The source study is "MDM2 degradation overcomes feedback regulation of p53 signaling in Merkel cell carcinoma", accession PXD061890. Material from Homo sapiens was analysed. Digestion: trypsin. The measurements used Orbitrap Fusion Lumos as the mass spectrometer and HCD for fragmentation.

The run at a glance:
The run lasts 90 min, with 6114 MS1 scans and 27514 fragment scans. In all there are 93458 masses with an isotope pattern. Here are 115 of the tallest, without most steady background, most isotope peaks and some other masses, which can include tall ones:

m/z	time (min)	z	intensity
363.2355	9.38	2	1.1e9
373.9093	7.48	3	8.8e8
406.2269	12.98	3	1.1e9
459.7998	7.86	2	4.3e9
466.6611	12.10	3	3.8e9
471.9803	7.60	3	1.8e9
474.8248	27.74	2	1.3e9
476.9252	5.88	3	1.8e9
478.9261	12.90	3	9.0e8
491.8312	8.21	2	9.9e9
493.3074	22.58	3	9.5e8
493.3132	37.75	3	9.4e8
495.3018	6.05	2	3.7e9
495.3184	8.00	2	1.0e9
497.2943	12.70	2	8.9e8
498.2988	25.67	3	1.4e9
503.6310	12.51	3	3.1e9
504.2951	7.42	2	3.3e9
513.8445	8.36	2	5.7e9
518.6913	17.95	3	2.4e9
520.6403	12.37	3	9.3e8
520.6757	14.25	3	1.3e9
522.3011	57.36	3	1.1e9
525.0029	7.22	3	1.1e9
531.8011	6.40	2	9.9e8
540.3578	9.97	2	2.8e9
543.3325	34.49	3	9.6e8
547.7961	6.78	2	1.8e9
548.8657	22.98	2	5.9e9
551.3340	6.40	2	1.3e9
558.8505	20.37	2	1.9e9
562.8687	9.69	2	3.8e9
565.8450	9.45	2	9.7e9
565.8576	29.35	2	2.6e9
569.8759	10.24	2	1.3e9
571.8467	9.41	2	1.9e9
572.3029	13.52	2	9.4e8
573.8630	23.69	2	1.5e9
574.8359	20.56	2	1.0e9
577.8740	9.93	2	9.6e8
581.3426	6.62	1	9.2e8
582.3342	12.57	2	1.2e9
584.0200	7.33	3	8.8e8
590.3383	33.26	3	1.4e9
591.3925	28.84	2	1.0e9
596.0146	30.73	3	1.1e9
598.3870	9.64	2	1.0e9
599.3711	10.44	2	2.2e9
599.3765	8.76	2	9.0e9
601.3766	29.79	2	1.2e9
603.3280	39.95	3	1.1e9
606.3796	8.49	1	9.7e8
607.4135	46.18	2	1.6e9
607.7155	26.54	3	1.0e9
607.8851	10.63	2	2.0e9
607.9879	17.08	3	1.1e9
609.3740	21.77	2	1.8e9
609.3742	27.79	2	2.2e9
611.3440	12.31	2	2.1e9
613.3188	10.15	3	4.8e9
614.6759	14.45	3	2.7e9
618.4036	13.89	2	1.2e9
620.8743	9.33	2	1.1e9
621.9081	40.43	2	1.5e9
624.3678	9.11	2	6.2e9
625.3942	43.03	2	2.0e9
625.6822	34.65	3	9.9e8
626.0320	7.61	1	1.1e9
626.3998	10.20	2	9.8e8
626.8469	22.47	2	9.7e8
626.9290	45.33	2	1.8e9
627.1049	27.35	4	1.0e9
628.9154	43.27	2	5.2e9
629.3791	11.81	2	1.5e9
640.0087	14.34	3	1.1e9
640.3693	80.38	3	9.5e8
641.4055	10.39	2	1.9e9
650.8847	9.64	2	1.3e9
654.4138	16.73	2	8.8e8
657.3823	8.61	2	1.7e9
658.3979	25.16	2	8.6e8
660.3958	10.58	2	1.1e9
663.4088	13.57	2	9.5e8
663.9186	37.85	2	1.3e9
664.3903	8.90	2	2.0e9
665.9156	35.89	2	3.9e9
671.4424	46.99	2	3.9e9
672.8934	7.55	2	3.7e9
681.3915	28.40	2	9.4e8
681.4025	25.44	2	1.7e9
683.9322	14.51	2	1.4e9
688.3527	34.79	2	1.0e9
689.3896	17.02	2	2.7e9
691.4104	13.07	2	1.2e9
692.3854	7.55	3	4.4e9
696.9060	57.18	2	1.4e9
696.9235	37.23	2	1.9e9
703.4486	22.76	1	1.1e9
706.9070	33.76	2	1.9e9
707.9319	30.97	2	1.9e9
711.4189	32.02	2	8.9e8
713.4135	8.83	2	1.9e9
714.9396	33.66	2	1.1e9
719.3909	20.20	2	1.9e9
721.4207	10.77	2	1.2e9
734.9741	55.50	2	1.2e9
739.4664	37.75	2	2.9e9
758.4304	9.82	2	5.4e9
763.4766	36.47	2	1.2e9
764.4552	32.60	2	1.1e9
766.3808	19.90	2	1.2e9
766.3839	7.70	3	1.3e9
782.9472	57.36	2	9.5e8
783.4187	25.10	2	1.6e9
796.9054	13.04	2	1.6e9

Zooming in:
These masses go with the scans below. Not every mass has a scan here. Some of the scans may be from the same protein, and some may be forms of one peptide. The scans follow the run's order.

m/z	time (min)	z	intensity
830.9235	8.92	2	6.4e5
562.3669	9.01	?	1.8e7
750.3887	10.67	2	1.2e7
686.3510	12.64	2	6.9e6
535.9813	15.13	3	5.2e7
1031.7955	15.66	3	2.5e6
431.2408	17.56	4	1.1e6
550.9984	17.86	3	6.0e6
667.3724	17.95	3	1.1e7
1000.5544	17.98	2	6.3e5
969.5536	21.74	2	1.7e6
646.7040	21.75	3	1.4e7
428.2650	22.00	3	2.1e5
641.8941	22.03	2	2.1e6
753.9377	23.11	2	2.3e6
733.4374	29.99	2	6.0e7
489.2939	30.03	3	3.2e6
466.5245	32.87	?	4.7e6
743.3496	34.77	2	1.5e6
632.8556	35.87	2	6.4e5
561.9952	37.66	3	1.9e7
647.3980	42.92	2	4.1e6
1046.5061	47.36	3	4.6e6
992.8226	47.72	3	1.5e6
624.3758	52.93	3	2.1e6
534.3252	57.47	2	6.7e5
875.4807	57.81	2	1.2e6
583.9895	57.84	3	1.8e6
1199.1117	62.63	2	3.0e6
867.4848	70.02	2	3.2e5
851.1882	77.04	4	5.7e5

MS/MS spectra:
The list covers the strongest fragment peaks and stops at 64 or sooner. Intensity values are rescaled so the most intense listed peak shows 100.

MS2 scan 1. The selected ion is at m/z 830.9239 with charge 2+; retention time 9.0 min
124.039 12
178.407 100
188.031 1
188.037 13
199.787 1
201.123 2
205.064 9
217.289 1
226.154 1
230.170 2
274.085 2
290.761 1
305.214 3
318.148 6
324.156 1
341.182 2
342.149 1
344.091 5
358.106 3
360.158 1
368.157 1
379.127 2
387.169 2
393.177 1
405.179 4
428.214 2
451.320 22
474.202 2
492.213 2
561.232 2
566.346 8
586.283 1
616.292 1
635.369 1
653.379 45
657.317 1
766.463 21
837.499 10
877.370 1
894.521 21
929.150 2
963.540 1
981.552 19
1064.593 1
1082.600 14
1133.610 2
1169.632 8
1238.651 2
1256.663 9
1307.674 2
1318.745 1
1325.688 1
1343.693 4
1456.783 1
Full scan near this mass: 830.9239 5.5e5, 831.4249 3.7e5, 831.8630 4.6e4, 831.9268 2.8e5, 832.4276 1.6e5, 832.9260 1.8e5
Top hit: GM[+15.9949]LSSSTSGAISDK[+304.2071], 99%
Marked peaks:
451.320  y1
566.346  y2
653.379  y3
766.463  y4
837.499  y5
894.521  y6
981.552  y7
1082.600  y8
1169.632  y9
1256.663  y10
1343.693  y11
1456.783  y12
205.064  b2
318.148  b3
405.179  b4
492.213  b5
635.369  y3-H2O
963.540  y7-H2O
1064.593  y8-H2O
1238.651  y10-H2O
1325.688  y11-H2O
341.182  b4-CH4SO
387.169  b4-H2O
428.214  b5-CH4SO
474.202  b5-H2O
561.232  b6-H2O
616.292  b7-CH4SO
877.370  b10-H2O
201.123  int LS
305.214  cleaved tag

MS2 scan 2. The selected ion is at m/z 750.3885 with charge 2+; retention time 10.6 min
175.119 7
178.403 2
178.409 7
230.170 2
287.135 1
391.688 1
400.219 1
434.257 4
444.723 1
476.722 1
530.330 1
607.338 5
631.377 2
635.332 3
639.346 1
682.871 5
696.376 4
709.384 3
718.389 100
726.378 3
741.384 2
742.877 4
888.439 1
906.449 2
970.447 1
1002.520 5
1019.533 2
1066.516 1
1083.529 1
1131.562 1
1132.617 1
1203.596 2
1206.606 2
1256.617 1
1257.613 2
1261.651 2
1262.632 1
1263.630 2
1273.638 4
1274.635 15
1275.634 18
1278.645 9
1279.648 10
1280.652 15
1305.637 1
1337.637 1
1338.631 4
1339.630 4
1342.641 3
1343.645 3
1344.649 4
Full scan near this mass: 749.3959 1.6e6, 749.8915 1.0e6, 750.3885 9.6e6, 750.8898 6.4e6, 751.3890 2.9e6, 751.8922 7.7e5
Top hit: [+304.2071]-ESNM[+15.9949]STLLER, 90%
Marked peaks:
175.119  y1
530.330  y4
631.377  y5
1066.516  y9
434.257  b1
635.332  b3
970.447  b6
1083.529  b7
287.135  y2-NH3
400.219  y3-NH3
1002.520  y9-CH4SO
906.449  b6-CH4SO
1019.533  b7-CH4SO
1132.617  b8-CH4SO
1261.651  b9-CH4SO
607.338  a3
718.389  parent-CH4SO^2
741.384  parent-H2O^2

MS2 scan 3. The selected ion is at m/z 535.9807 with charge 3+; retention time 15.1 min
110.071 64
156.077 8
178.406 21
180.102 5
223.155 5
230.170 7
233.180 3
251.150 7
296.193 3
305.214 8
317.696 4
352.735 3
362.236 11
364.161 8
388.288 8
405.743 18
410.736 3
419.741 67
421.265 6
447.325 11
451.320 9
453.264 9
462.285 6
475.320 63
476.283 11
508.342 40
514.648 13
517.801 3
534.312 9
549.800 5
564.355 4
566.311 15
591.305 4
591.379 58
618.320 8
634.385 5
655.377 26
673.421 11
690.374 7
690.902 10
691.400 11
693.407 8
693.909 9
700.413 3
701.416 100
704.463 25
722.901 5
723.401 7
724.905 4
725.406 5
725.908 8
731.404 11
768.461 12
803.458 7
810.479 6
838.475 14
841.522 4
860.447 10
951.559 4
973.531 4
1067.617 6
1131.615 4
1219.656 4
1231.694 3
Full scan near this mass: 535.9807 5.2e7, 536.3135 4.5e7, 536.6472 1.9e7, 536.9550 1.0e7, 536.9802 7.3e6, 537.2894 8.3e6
Top hit: [+304.2071]-GIPEHLM[+15.9949]GK[+304.2071], 99%
Marked peaks:
451.320  y1
508.342  y2
655.377  y3
768.461  y4
453.264  y5^2
1131.615  y7
566.311  y7^2
362.236  b1
475.320  b2
701.416  b4
838.475  b5
419.741  b5^2
951.559  b6
476.283  b6^2
549.800  b7^2
591.379  y3-CH4SO
704.463  y4-CH4SO
841.522  y5-CH4SO
421.265  y5-CH4SO^2
1067.617  y7-CH4SO
534.312  y7-CH4SO^2
410.736  b5-H2O^2
447.325  a2
673.421  a4
810.479  a5
514.648  parent-CH4SO^3
223.155  int HL-CO
251.150  int HL
364.161  int PEH
110.071  Imm-H
305.214  cleaved tag

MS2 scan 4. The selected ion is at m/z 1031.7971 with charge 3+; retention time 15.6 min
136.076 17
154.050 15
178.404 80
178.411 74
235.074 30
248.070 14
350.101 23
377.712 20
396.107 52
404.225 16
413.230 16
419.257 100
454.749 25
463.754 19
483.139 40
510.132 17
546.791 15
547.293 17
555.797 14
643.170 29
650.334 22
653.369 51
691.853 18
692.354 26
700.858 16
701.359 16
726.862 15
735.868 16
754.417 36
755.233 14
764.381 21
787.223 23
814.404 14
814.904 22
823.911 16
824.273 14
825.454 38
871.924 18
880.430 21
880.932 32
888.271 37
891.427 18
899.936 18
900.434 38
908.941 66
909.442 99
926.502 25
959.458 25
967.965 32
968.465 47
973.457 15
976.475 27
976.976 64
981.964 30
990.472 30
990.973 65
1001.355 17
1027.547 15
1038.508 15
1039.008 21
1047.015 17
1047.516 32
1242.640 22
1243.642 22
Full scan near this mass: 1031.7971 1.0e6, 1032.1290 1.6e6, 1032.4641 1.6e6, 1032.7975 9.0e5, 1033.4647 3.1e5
Top hit: [+304.2071]-NPHTATTTNGTSGTNGYLLTGSC[+57.0215]SM[+15.9949]DD, 99%
Marked peaks:
396.107  y3
483.139  y4
643.170  y5
787.223  y7
888.271  y8
1001.355  y9
419.257  b1
653.369  b3
754.417  b4
377.712  b4^2
825.454  b5
413.230  b5^2
926.502  b6
463.754  b6^2
1027.547  b7
1242.640  b9
650.334  b10^2
700.858  b11^2
880.430  b15^2
908.941  b16^2
990.472  b17^2
1047.015  b18^2
824.273  y8-CH4SO
404.225  b5-H2O^2
454.749  b6-H2O^2
555.797  b8-H2O^2
691.853  b11-H2O^2
814.404  b14-H2O^2
871.924  b15-NH3^2
899.936  b16-H2O^2
900.434  b16-NH3^2
981.964  b17-NH3^2
1038.508  b18-NH3^2
235.074  int SM[+15.9949]
248.070  int SC[+57.0215]
350.101  int SM[+15.9949]D
510.132  int C[+57.0215]SM[+15.9949]D
136.076  Imm-Y
692.354  b11-H2O^2+i
701.359  b11^2+i
814.904  b14-H2O^2+i
880.932  b15^2+i
909.442  b16^2+i
990.973  b17^2+i
1039.008  b18-NH3^2+i
1047.516  b18^2+i
1243.642  b9+i

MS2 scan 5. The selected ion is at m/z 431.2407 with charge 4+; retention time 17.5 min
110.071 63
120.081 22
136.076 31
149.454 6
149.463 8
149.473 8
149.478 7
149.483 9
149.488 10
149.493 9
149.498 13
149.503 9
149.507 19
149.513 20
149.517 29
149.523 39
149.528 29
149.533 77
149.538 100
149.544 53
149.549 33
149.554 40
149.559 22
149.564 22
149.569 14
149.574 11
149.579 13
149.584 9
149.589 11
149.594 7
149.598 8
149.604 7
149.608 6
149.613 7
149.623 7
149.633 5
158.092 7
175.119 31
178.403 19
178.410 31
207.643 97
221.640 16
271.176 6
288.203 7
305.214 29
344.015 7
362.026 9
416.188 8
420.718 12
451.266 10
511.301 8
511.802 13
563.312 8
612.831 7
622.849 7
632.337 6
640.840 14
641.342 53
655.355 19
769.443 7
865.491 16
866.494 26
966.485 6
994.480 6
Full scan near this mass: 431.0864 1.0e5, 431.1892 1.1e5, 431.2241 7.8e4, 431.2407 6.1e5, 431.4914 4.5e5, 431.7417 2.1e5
Top hit: [+304.2071]-HGSDRPLGFYIR, 99%
Marked peaks:
175.119  y1
288.203  y2
451.266  y3
655.355  y5
865.491  y7
511.301  y8^2
640.840  y11^2
221.640  b1^2
158.092  y1-NH3
271.176  y2-NH3
420.718  b5-NH3^2
416.188  int GSDR
110.071  Imm-H
120.081  Imm-F
136.076  Imm-Y
305.214  cleaved tag

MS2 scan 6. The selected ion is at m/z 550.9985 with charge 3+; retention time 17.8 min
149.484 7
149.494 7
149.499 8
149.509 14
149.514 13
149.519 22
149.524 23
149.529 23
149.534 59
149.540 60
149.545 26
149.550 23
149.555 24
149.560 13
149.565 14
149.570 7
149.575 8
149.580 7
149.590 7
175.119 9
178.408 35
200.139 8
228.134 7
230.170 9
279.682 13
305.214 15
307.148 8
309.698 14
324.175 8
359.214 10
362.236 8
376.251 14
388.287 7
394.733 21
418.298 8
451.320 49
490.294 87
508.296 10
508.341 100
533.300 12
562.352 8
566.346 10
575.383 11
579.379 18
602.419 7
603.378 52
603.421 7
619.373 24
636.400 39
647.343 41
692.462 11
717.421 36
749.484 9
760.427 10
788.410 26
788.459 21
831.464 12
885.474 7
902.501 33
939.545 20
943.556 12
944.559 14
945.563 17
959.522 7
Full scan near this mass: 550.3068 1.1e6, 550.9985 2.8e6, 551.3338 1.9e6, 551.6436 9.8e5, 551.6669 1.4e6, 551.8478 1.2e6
Top hit: [+304.2071]-ANINANLQGK[+304.2071], 99%
Marked peaks:
451.320  y1
508.341  y2
636.400  y3
749.484  y4
376.251  b1
490.294  b2
603.378  b3
717.421  b4
788.459  b5
902.501  b6
619.373  y3-NH3
885.474  b6-NH3
575.383  a3
305.214  cleaved tag

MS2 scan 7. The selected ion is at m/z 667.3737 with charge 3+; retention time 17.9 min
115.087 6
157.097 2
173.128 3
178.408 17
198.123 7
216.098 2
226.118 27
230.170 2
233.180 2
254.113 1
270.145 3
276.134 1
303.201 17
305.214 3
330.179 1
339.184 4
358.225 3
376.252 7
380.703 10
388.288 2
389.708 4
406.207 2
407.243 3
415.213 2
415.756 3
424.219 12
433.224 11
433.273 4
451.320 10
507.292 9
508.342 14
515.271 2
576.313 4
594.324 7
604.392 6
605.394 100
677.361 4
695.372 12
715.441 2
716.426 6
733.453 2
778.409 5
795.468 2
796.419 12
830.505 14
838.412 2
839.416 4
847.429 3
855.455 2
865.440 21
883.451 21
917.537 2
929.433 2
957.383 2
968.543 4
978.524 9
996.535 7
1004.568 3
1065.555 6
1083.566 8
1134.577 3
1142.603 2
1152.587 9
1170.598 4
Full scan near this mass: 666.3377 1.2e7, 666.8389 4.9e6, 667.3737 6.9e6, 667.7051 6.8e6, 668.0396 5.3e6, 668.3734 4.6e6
Top hit: [+304.2071]-AMSTTSISSPQPGK[+304.2071], 99%
Marked peaks:
451.320  y1
508.342  y2
605.394  y3
303.201  y3^2
733.453  y4
830.505  y5
415.756  y5^2
917.537  y6
1004.568  y7
376.252  b1
507.292  b2
594.324  b3
695.372  b4
796.419  b5
883.451  b6
996.535  b7
1083.566  b8
1170.598  b9
715.441  y4-H2O
716.426  y4-NH3
407.243  y5-NH3^2
576.313  b3-H2O
677.361  b4-H2O
778.409  b5-H2O
865.440  b6-H2O
978.524  b7-H2O
1065.555  b8-H2O
1152.587  b9-H2O
855.455  a6
968.543  a7
1142.603  a9
198.123  int PQ-CO
226.118  int PQ
305.214  cleaved tag

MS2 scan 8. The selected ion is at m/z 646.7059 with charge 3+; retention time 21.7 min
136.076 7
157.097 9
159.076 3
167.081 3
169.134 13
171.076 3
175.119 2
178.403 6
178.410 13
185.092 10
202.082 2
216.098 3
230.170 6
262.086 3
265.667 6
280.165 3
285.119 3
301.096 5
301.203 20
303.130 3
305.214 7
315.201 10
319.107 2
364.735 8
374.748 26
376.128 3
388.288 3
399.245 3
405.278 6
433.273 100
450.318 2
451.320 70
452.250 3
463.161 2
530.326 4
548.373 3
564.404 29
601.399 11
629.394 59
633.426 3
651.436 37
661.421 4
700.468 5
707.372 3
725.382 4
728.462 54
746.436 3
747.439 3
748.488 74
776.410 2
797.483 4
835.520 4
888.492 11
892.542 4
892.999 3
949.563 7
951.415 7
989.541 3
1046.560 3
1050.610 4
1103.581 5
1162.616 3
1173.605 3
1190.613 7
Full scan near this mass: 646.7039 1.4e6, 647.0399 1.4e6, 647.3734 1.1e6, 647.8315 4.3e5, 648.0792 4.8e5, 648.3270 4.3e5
Top hit: [+304.2071]-QPVVC[+57.0215]TGGSPSIK[+304.2071], 99%
Marked peaks:
451.320  y1
564.404  y2
651.436  y3
748.488  y4
374.748  y4^2
835.520  y5
892.542  y6
949.563  y7
1050.610  y8
433.273  b1
530.326  b2
629.394  b3
728.462  b4
888.492  b5
989.541  b6
1046.560  b7
1103.581  b8
1190.613  b9
633.426  y3-H2O
405.278  a1
601.399  a3
700.468  a4
1162.616  a9
157.097  int SP-CO
159.076  int TG
167.081  int SP-H2O
185.092  int SP
202.082  int GGS
216.098  int TGG
262.086  int C[+57.0215]T
301.096  int C[+57.0215]TG-H2O
303.130  int TGGS
319.107  int C[+57.0215]TG
376.128  int C[+57.0215]TGG
305.214  cleaved tag

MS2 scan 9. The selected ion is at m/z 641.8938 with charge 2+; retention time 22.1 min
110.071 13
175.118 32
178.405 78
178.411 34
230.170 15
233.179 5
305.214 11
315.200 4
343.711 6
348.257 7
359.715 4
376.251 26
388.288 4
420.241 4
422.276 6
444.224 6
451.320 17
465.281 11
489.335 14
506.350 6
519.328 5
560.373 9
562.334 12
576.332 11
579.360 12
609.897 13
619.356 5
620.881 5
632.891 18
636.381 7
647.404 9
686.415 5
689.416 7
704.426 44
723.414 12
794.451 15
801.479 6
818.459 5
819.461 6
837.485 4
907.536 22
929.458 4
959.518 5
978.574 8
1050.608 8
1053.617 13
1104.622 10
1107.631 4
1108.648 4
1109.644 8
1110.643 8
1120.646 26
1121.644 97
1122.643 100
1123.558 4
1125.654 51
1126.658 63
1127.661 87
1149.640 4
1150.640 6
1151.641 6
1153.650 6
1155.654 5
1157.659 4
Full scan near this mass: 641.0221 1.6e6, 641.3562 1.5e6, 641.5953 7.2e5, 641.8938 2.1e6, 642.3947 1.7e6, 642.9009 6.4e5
Top hit: [+304.2071]-ALASGPPPLR, 99%
Marked peaks:
175.118  y1
579.360  y5
636.381  y6
723.414  y7
794.451  y8
907.536  y9
376.251  b1
489.335  b2
560.373  b3
647.404  b4
704.426  b5
801.479  b6
465.281  y4-NH3
562.334  y5-NH3
619.356  y6-NH3
686.415  b5-H2O
348.257  a1
632.891  parent-H2O^2
305.214  cleaved tag

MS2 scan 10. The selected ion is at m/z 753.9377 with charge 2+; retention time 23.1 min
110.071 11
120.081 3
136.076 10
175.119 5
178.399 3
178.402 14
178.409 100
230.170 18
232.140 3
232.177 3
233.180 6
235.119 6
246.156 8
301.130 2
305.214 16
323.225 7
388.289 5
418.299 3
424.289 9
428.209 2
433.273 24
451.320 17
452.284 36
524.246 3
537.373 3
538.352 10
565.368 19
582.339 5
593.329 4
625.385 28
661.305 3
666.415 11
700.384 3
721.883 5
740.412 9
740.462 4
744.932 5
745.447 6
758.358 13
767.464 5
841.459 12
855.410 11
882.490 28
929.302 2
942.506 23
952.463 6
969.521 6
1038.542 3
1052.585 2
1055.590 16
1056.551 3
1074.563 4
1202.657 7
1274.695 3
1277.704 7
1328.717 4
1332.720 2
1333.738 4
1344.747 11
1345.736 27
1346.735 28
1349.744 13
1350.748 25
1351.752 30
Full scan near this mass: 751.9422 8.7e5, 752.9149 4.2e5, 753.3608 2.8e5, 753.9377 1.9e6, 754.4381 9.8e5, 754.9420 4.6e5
Top hit: [+304.2071]-FITTDSSK[+304.2071], 99%
Marked peaks:
451.320  y1
538.352  y2
625.385  y3
740.412  y4
841.459  y5
942.506  y6
1055.590  y7
452.284  b1
565.368  b2
666.415  b3
767.464  b4
882.490  b5
969.521  b6
1056.551  b7
1038.542  b7-H2O
424.289  a1
537.373  a2
744.932  parent-H2O^2
120.081  Imm-F
305.214  cleaved tag

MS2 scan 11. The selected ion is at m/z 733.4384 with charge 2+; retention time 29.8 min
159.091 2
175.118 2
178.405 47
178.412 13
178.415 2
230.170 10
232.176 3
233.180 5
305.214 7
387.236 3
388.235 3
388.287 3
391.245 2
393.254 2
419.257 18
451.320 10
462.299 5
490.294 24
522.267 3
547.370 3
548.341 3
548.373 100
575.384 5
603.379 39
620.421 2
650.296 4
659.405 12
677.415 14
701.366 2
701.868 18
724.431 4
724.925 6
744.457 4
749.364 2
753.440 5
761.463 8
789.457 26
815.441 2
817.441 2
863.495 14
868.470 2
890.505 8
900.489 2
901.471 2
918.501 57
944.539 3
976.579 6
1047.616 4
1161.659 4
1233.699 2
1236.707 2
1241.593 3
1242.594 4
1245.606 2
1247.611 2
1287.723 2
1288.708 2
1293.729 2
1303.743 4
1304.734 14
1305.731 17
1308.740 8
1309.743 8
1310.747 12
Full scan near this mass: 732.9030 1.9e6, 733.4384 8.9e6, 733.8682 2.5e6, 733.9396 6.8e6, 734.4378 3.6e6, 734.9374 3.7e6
Top hit: [+304.2071]-NALWEPK[+304.2071], 99%
Marked peaks:
451.320  y1
548.373  y2
677.415  y3
863.495  y4
976.579  y5
1047.616  y6
419.257  b1
490.294  b2
603.379  b3
789.457  b4
918.501  b5
659.405  y3-H2O
900.489  b5-H2O
901.471  b5-NH3
462.299  a2
575.384  a3
761.463  a4
890.505  a5
724.431  parent-H2O^2
724.925  parent-NH3^2
159.091  Imm-W
305.214  cleaved tag

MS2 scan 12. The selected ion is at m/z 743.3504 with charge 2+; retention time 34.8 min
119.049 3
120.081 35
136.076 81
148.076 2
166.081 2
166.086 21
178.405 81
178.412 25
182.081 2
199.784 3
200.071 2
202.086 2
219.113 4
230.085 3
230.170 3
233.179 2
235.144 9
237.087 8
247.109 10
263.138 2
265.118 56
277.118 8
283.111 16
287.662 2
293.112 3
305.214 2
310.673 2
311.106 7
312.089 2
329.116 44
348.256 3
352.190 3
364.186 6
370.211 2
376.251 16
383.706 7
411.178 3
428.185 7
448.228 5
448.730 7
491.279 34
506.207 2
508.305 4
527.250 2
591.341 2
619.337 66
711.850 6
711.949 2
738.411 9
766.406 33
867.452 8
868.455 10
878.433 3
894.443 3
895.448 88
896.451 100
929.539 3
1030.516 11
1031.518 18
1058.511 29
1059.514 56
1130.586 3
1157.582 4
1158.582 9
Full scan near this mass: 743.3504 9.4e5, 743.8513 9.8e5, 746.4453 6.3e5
Top hit: [+304.2071]-ADQFEYVM[+15.9949]Y, 99%
Marked peaks:
182.081  y1
329.116  y2
428.185  y3
376.251  b1
491.279  b2
619.337  b3
766.406  b4
895.448  b5
1058.511  b6
1157.582  b7
265.118  y2-CH4SO
311.106  y2-H2O
364.186  y3-CH4SO
527.250  y4-CH4SO
348.256  a1
591.341  a3
738.411  a4
867.452  a5
1030.516  a6
235.144  int YV-CO
247.109  int VM[+15.9949]
263.138  int YV
277.118  int FE
293.112  int EY
120.081  Imm-F
136.076  Imm-Y
305.214  cleaved tag
896.451  b5+i

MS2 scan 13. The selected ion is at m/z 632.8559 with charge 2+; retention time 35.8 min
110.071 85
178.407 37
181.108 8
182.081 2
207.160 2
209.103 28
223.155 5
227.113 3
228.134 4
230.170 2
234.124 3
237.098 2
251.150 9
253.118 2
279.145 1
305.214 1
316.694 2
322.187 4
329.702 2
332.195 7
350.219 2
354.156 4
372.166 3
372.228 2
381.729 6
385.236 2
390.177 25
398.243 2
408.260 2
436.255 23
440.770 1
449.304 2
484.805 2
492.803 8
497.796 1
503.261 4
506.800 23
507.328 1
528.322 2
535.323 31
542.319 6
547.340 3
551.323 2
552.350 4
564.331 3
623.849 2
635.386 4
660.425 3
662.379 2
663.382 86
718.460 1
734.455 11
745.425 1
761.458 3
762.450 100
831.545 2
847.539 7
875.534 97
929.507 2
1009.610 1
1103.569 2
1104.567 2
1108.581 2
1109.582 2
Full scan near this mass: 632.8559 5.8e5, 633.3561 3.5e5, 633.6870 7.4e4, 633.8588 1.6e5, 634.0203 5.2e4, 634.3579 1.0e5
Top hit: [+304.2071]-MVQVLHAY, 99%
Marked peaks:
182.081  y1
253.118  y2
390.177  y3
503.261  y4
436.255  b1
535.323  b2
663.382  b3
762.450  b4
875.534  b5
506.800  b6^2
542.319  b7^2
372.166  y3-H2O
745.425  b4-NH3
497.796  b6-H2O^2
408.260  a1
507.328  a2
635.386  a3
734.455  a4
847.539  a5
623.849  parent-H2O^2
181.108  int HA-CO
209.103  int HA
223.155  int LH-CO
228.134  int VQ
251.150  int LH
322.187  int LHA
350.219  int VLH
110.071  Imm-H
305.214  cleaved tag

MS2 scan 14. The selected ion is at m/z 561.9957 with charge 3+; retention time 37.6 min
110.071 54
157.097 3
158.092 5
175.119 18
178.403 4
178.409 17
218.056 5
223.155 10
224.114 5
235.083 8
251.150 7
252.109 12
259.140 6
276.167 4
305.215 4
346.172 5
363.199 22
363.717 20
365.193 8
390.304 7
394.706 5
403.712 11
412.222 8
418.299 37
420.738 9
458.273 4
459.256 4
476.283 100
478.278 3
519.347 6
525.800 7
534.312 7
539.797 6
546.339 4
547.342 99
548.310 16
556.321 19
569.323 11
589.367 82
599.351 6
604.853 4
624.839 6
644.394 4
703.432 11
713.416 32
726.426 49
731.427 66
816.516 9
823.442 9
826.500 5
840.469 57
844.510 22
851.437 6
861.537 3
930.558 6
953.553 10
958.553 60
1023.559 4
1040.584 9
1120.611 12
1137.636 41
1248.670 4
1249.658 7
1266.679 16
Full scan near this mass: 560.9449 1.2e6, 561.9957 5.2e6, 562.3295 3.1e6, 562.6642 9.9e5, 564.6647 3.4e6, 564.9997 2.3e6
Top hit: [+304.2071]-IEPSINHILSTR, 99%
Marked peaks:
175.119  y1
276.167  y2
363.199  y3
476.283  y4
589.367  y5
726.426  y6
363.717  y6^2
840.469  y7
420.738  y7^2
953.553  y8
1040.584  y9
1137.636  y10
569.323  y10^2
1266.679  y11
418.299  b1
547.342  b2
644.394  b3
731.427  b4
844.510  b5
958.553  b6
548.310  b7^2
604.853  b8^2
158.092  y1-NH3
259.140  y2-NH3
346.172  y3-NH3
458.273  y4-H2O
459.256  y4-NH3
823.442  y7-NH3
412.222  y7-NH3^2
1023.559  y9-NH3
1120.611  y10-NH3
1248.670  y11-H2O
1249.658  y11-NH3
624.839  y11-H2O^2
713.416  b4-H2O
826.500  b5-H2O
539.797  b7-NH3^2
390.304  a1
519.347  a2
703.432  a4
816.516  a5
930.558  a6
556.321  parent-NH3^3
223.155  int HI-CO
224.114  int NH-CO
251.150  int HI
252.109  int NH
365.193  int INH
478.278  int INHI
110.071  Imm-H
305.215  cleaved tag

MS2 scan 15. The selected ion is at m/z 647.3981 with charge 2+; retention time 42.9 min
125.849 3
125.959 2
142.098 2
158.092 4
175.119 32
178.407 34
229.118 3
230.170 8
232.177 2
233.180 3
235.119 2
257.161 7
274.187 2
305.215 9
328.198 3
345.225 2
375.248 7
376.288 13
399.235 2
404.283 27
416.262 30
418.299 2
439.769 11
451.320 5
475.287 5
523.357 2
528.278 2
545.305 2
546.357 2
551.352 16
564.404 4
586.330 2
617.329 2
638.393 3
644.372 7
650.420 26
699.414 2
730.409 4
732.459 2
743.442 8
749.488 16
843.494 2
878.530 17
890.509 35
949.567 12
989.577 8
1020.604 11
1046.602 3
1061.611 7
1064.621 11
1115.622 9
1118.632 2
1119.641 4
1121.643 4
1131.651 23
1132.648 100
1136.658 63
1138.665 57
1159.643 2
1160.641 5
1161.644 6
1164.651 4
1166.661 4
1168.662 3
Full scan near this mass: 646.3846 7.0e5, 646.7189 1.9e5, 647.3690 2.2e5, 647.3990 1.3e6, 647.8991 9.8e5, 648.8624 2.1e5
Top hit: [+304.2071]-VFVVEAAVR, 99%
Marked peaks:
175.119  y1
274.187  y2
345.225  y3
416.262  y4
545.305  y5
644.372  y6
743.442  y7
890.509  y8
404.283  b1
551.352  b2
650.420  b3
749.488  b4
878.530  b5
949.567  b6
1020.604  b7
158.092  y1-NH3
257.161  y2-NH3
328.198  y3-NH3
399.235  y4-NH3
528.278  y5-NH3
376.288  a1
523.357  a2
638.393  parent-H2O^2
305.215  cleaved tag

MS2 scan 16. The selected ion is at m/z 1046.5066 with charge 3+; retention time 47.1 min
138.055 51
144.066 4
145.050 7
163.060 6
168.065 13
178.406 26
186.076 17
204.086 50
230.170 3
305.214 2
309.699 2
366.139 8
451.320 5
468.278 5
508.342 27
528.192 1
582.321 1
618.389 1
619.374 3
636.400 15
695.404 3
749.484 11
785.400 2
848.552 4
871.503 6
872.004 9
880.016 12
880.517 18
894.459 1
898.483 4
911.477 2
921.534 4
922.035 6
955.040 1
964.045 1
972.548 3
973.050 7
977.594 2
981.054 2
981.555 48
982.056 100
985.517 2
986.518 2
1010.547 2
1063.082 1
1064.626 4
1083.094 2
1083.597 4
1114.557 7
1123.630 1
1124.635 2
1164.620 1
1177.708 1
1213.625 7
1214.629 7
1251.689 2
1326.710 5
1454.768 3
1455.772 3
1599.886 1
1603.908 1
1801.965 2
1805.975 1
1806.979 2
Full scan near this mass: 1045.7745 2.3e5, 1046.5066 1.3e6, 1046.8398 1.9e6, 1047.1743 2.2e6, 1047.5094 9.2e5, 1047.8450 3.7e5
Top hit: [+304.2071]-YN[+1378.4757]LSEVLQGK[+304.2071], 90%
Marked peaks:
451.320  y1
508.342  y2
636.400  y3
749.484  y4
848.552  y5
977.594  y6
1064.626  y7
1177.708  y8
468.278  b1
582.321  b2
695.404  b3
911.477  b5
1010.547  b6
1123.630  b7
1251.689  b8
618.389  y3-H2O
619.374  y3-NH3
894.459  b5-NH3
138.055  ox HexNAc fragment
144.066  ox HexNAc fragment
168.065  ox HexNAc-2H2O
186.076  ox HexNAc-H2O
204.086  ox HexNAc
366.139  ox HexHexNAc
528.192  ox Hex2HexNAc
880.016  Y0^2
981.555  Y1^2
1083.094  Y2^2
305.214  cleaved tag
880.517  Y0^2+i
982.056  Y1^2+i
1083.597  Y2^2+i
1124.635  b7+i

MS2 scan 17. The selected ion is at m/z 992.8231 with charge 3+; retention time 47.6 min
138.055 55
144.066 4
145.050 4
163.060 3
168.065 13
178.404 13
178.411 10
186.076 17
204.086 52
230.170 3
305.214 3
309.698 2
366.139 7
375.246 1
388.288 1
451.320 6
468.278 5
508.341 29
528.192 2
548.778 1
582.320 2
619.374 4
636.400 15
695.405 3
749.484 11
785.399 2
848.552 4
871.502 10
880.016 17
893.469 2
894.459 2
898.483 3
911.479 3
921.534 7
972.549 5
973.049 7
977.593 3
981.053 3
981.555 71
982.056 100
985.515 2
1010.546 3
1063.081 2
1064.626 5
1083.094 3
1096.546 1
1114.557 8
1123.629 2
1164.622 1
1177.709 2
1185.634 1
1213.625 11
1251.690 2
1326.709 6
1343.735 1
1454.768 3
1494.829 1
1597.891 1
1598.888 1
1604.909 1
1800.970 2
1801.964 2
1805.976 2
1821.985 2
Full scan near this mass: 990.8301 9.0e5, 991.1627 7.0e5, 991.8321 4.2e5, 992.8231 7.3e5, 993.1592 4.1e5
Top hit: [+304.2071]-YN[+1216.4229]LSEVLQGK[+304.2071] at M+1, 90%
Marked peaks:
451.320  y1
508.341  y2
636.400  y3
749.484  y4
375.246  y4^2
848.552  y5
977.593  y6
1064.626  y7
1177.709  y8
468.278  b1
582.320  b2
695.405  b3
911.479  b5
1010.546  b6
1123.629  b7
1251.690  b8
619.374  y3-NH3
893.469  b5-H2O
894.459  b5-NH3
138.055  ox HexNAc fragment
144.066  ox HexNAc fragment
168.065  ox HexNAc-2H2O
186.076  ox HexNAc-H2O
204.086  ox HexNAc
366.139  ox HexHexNAc
528.192  ox Hex2HexNAc
880.016  Y0^2
981.555  Y1^2
1083.094  Y2^2
305.214  cleaved tag
982.056  Y1^2+i

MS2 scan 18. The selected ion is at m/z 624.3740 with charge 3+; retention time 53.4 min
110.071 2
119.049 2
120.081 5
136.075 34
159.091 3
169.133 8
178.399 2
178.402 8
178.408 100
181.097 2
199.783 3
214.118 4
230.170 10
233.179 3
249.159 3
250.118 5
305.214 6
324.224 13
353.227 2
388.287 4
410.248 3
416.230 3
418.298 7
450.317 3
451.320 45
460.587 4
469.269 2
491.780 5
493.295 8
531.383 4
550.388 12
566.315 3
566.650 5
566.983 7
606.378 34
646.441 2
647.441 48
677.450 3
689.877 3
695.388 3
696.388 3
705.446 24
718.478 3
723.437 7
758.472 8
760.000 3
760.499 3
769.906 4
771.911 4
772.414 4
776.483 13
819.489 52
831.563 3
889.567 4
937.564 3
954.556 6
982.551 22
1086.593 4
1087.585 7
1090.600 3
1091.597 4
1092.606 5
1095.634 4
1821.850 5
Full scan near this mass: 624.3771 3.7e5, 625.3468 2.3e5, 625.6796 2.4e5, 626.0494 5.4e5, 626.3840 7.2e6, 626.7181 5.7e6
Top hit: [+304.2071]-STLVNYIEPVK[+304.2071], 99%
Marked peaks:
451.320  y1
550.388  y2
647.441  y3
324.224  y3^2
776.483  y4
889.567  y5
493.295  b2
606.378  b3
705.446  b4
819.489  b5
982.551  b6
1095.634  b7
758.472  y4-H2O
677.450  a4
954.556  a6
214.118  int VN
136.075  Imm-Y
305.214  cleaved tag

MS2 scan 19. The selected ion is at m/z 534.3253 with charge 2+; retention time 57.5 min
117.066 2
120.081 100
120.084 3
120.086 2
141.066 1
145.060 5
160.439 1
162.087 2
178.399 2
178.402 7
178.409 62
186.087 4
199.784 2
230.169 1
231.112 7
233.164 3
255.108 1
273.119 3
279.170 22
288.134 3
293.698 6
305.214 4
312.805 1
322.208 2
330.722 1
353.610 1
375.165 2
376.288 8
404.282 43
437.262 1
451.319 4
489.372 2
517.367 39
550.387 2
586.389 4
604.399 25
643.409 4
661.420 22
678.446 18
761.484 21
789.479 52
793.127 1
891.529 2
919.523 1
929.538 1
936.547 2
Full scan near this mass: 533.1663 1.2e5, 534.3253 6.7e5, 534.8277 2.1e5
Top hit: [+304.2071]-VISGQFL, 98%
Marked peaks:
279.170  y2
404.282  b1
517.367  b2
604.399  b3
661.420  b4
789.479  b5
936.547  b6
586.389  b3-H2O
643.409  b4-H2O
919.523  b6-NH3
376.288  a1
489.372  a2
761.484  a5
117.066  int SG-CO
145.060  int SG
186.087  int GQ
255.108  int SGQ-H2O
273.119  int SGQ
120.081  Imm-F
305.214  cleaved tag

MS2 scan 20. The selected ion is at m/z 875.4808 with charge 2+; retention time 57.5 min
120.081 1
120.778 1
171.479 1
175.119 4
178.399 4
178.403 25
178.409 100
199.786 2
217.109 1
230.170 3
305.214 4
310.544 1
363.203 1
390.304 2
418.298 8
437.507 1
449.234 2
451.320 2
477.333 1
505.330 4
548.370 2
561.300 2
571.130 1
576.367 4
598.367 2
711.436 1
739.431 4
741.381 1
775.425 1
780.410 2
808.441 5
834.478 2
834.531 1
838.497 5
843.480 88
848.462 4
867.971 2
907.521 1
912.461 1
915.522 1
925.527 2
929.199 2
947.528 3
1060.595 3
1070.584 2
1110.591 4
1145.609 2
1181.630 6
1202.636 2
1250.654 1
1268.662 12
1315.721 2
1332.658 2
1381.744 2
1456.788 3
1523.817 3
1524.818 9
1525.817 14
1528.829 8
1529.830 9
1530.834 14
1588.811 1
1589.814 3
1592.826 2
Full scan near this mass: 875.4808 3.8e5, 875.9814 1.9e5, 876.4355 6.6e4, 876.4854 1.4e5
Top hit: [+304.2071]-LSAYVSYGGLLM[+15.9949]R, 90%
Marked peaks:
175.119  y1
912.461  y8
1332.658  y12
418.298  b1
505.330  b2
576.367  b3
739.431  b4
838.497  b5
925.527  b6
1145.609  b8
1202.636  b9
1315.721  b10
598.367  y6-CH4SO
848.462  y8-CH4SO
947.528  y9-CH4SO
1110.591  y10-CH4SO
1181.630  y11-CH4SO
1268.662  y12-CH4SO
907.521  b6-H2O
1070.584  b7-H2O
390.304  a1
477.333  a2
548.370  a3
711.436  a4
843.480  parent-CH4SO^2
305.214  cleaved tag

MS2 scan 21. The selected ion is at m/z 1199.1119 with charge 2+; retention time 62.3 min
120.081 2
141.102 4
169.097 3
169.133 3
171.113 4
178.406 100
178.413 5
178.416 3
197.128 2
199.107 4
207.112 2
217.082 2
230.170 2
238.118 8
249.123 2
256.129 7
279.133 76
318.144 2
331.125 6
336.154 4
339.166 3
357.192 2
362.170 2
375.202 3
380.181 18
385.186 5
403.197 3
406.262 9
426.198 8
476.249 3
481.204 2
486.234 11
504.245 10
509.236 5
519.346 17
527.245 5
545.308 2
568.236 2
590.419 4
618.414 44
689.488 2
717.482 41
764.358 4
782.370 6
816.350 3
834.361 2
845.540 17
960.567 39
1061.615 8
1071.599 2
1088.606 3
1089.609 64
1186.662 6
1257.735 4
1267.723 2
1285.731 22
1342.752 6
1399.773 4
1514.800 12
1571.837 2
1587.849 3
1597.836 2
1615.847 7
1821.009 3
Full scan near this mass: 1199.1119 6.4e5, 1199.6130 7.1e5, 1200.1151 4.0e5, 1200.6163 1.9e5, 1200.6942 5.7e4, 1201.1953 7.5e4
Top hit: [+304.2071]-TLVVQDEPVGGDTPASFTPY, 99%
Marked peaks:
279.133  y2
380.181  y3
527.245  y4
782.370  y7
406.262  b1
519.346  b2
618.414  b3
717.482  b4
845.540  b5
960.567  b6
1089.609  b7
1186.662  b8
1285.731  b9
1342.752  b10
1399.773  b11
1514.800  b12
1615.847  b13
362.170  y3-H2O
509.236  y4-H2O
764.358  y7-H2O
1071.599  b7-H2O
1267.723  b9-H2O
1597.836  b13-H2O
590.419  a3
689.488  a4
1061.615  a7
1257.735  a9
1587.849  a13
141.102  int PA-CO
169.097  int PA
169.133  int PV-CO
171.113  int TP-CO
197.128  int PV
199.107  int TP
217.082  int DT
238.118  int PAS-H2O
249.123  int FT
256.129  int PAS
318.144  int SFT-H2O
331.125  int GGDT
336.154  int SFT
403.197  int PASF
426.198  int PVGGD
504.245  int PASFT
120.081  Imm-F

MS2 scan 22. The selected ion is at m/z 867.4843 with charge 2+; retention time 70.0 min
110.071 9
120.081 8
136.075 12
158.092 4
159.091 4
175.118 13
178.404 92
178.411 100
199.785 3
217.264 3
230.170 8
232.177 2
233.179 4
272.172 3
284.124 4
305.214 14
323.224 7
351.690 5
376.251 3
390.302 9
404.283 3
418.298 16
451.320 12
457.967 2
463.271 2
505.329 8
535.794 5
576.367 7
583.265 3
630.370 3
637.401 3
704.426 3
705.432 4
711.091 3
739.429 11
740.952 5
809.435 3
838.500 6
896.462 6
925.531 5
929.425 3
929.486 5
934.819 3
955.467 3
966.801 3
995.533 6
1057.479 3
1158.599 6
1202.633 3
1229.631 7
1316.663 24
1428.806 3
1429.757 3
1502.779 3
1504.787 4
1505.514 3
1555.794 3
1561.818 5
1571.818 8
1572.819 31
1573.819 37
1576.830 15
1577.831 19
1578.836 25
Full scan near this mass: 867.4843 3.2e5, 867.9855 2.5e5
Against scan 20, the neutral mass is about 15.99 Da lighter. Shared peaks include scan 20's b1, b2, b3, b4, b5, b6, b9 and y1. Moved by the same mass: that scan's y8 to 896.462, y12 to 1316.663.
Top hit: [+304.2071]-LSAYVSYGGLLMR, 99%
Marked peaks:
175.118  y1
809.435  y7
896.462  y8
995.533  y9
1158.599  y10
1229.631  y11
1316.663  y12
418.298  b1
505.329  b2
576.367  b3
739.429  b4
838.500  b5
925.531  b6
1202.633  b9
1428.806  b11
158.092  y1-NH3
390.302  a1
136.075  Imm-Y
305.214  cleaved tag

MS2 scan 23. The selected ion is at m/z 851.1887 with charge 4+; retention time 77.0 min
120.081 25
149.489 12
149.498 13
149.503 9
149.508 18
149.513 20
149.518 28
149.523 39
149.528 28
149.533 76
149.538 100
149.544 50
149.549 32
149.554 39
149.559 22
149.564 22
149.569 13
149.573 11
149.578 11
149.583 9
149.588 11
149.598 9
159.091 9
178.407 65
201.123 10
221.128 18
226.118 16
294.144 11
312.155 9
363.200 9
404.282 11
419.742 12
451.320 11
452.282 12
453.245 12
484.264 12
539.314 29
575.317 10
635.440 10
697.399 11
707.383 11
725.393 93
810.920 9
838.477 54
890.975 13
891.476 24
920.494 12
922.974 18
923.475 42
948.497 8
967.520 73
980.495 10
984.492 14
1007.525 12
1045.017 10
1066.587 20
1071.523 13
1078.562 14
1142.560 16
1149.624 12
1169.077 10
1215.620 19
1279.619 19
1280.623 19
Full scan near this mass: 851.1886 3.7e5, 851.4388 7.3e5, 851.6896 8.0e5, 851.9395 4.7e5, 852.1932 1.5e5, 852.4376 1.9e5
Top hit: [+304.2071]-FSWIEVTFENPQVQIHASPEHVVM[+15.9949]TR, 90%
Marked peaks:
984.492  y8
1071.523  y9
1142.560  y10
1279.619  y11
922.974  y16^2
452.282  b1
539.314  b2
725.393  b3
838.477  b4
967.520  b5
1066.587  b6
920.494  y8-CH4SO
1007.525  y9-CH4SO
1078.562  y10-CH4SO
1215.620  y11-CH4SO
890.975  y16-CH4SO^2
707.383  b3-H2O
1149.624  b7-H2O
697.399  a3
453.245  int PQVQ
120.081  Imm-F
159.091  Imm-W
891.476  y16-CH4SO^2+i
1280.623  y11+i

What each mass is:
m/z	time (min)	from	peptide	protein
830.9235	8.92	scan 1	GM[+15.9949]LSSSTSGAISDK[+304.2071]	PMS2
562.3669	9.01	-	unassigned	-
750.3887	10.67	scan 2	[+304.2071]-ESNM[+15.9949]STLLER	BUB1B
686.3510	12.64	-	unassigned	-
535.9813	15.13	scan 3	[+304.2071]-GIPEHLM[+15.9949]GK[+304.2071]	KDM3B
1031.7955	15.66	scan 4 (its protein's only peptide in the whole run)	[+304.2071]-NPHTATTTNGTSGTNGYLLTGSC[+57.0215]SM[+15.9949]DD	CERS6 (rests on one peptide)
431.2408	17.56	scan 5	[+304.2071]-HGSDRPLGFYIR	PARD6A
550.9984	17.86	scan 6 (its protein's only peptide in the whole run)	[+304.2071]-ANINANLQGK[+304.2071]	RADX (rests on one peptide)
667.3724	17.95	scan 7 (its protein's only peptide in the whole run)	[+304.2071]-AMSTTSISSPQPGK[+304.2071]	DBNL (rests on one peptide)
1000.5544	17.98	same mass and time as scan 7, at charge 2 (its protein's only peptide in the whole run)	[+304.2071]-AMSTTSISSPQPGK[+304.2071]	DBNL (rests on one peptide)
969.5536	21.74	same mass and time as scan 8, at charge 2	[+304.2071]-QPVVC[+57.0215]TGGSPSIK[+304.2071]	PMS2
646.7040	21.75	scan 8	[+304.2071]-QPVVC[+57.0215]TGGSPSIK[+304.2071]	PMS2
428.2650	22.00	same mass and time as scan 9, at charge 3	[+304.2071]-ALASGPPPLR	PARD6A
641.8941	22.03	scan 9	[+304.2071]-ALASGPPPLR	PARD6A
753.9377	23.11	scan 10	[+304.2071]-FITTDSSK[+304.2071]	KDM3B
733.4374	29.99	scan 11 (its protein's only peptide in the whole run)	[+304.2071]-NALWEPK[+304.2071]	C1D (rests on one peptide)
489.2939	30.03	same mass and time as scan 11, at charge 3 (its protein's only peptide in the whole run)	[+304.2071]-NALWEPK[+304.2071]	C1D (rests on one peptide)
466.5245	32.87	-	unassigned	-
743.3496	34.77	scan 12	[+304.2071]-ADQFEYVM[+15.9949]Y	POLR2H
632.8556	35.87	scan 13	[+304.2071]-MVQVLHAY	PMS2
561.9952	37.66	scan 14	[+304.2071]-IEPSINHILSTR	BUB1B
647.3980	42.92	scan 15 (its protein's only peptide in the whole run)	[+304.2071]-VFVVEAAVR	CENPX (rests on one peptide)
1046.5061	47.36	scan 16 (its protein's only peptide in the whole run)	[+304.2071]-YN[+1378.4757]LSEVLQGK[+304.2071]	ASPH (or a close relative) (rests on one peptide)
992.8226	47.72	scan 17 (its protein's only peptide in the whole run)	[+304.2071]-YN[+1216.4229]LSEVLQGK[+304.2071] at M+1	ASPH (or a close relative) (rests on one peptide)
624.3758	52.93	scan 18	[+304.2071]-STLVNYIEPVK[+304.2071]	PLCB3
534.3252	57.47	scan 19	[+304.2071]-VISGQFL	PLCB3 (or a close relative)
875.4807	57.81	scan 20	[+304.2071]-LSAYVSYGGLLM[+15.9949]R	POLR2H
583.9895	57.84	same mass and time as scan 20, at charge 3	[+304.2071]-LSAYVSYGGLLM[+15.9949]R	POLR2H
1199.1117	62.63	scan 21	[+304.2071]-TLVVQDEPVGGDTPASFTPY	KDM3B
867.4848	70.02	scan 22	[+304.2071]-LSAYVSYGGLLMR	POLR2H
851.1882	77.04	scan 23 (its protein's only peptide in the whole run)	[+304.2071]-FSWIEVTFENPQVQIHASPEHVVM[+15.9949]TR	ITIH4 of Bos taurus, a contaminant (rests on one peptide)

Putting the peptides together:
- Scans 1, 8 and 13: 3 peptides of Mismatch repair endonuclease PMS2 (PMS2, P54278). These scans cover residues 184-191, 212-224 and 452-465 of its 862 residues.
- Scans 2 and 14: 2 peptides of Mitotic checkpoint serine/threonine-protein kinase BUB1 beta (BUB1B, O60566). These scans cover residues 95-104 and 358-369 of its 1050 residues.
- Scans 3, 10 and 21: 3 peptides of Lysine-specific demethylase 3B (KDM3B, Q7LBC6). These scans cover residues 366-385, 693-700 and 836-844 of its 1761 residues.
- Scans 5 and 9: 2 peptides of Partitioning defective 6 homolog alpha (PARD6A, Q9NPB6). These scans cover residues 80-89 and 163-174 of its 346 residues.
- Scans 12, 20 and 22: 2 peptides of DNA-directed RNA polymerases I, II, and III subunit RPABC3 (POLR2H, P52434). These scans cover residues 85-93 and 112-124 of its 150 residues.
- Scans 18 and 19: 2 peptides of 1-phosphatidylinositol 4,5-bisphosphate phosphodiesterase beta-3 (PLCB3, Q01970). These scans cover residues 591-601 and 732-738 of its 1234 residues. 1 of the peptides could also come from a close relative.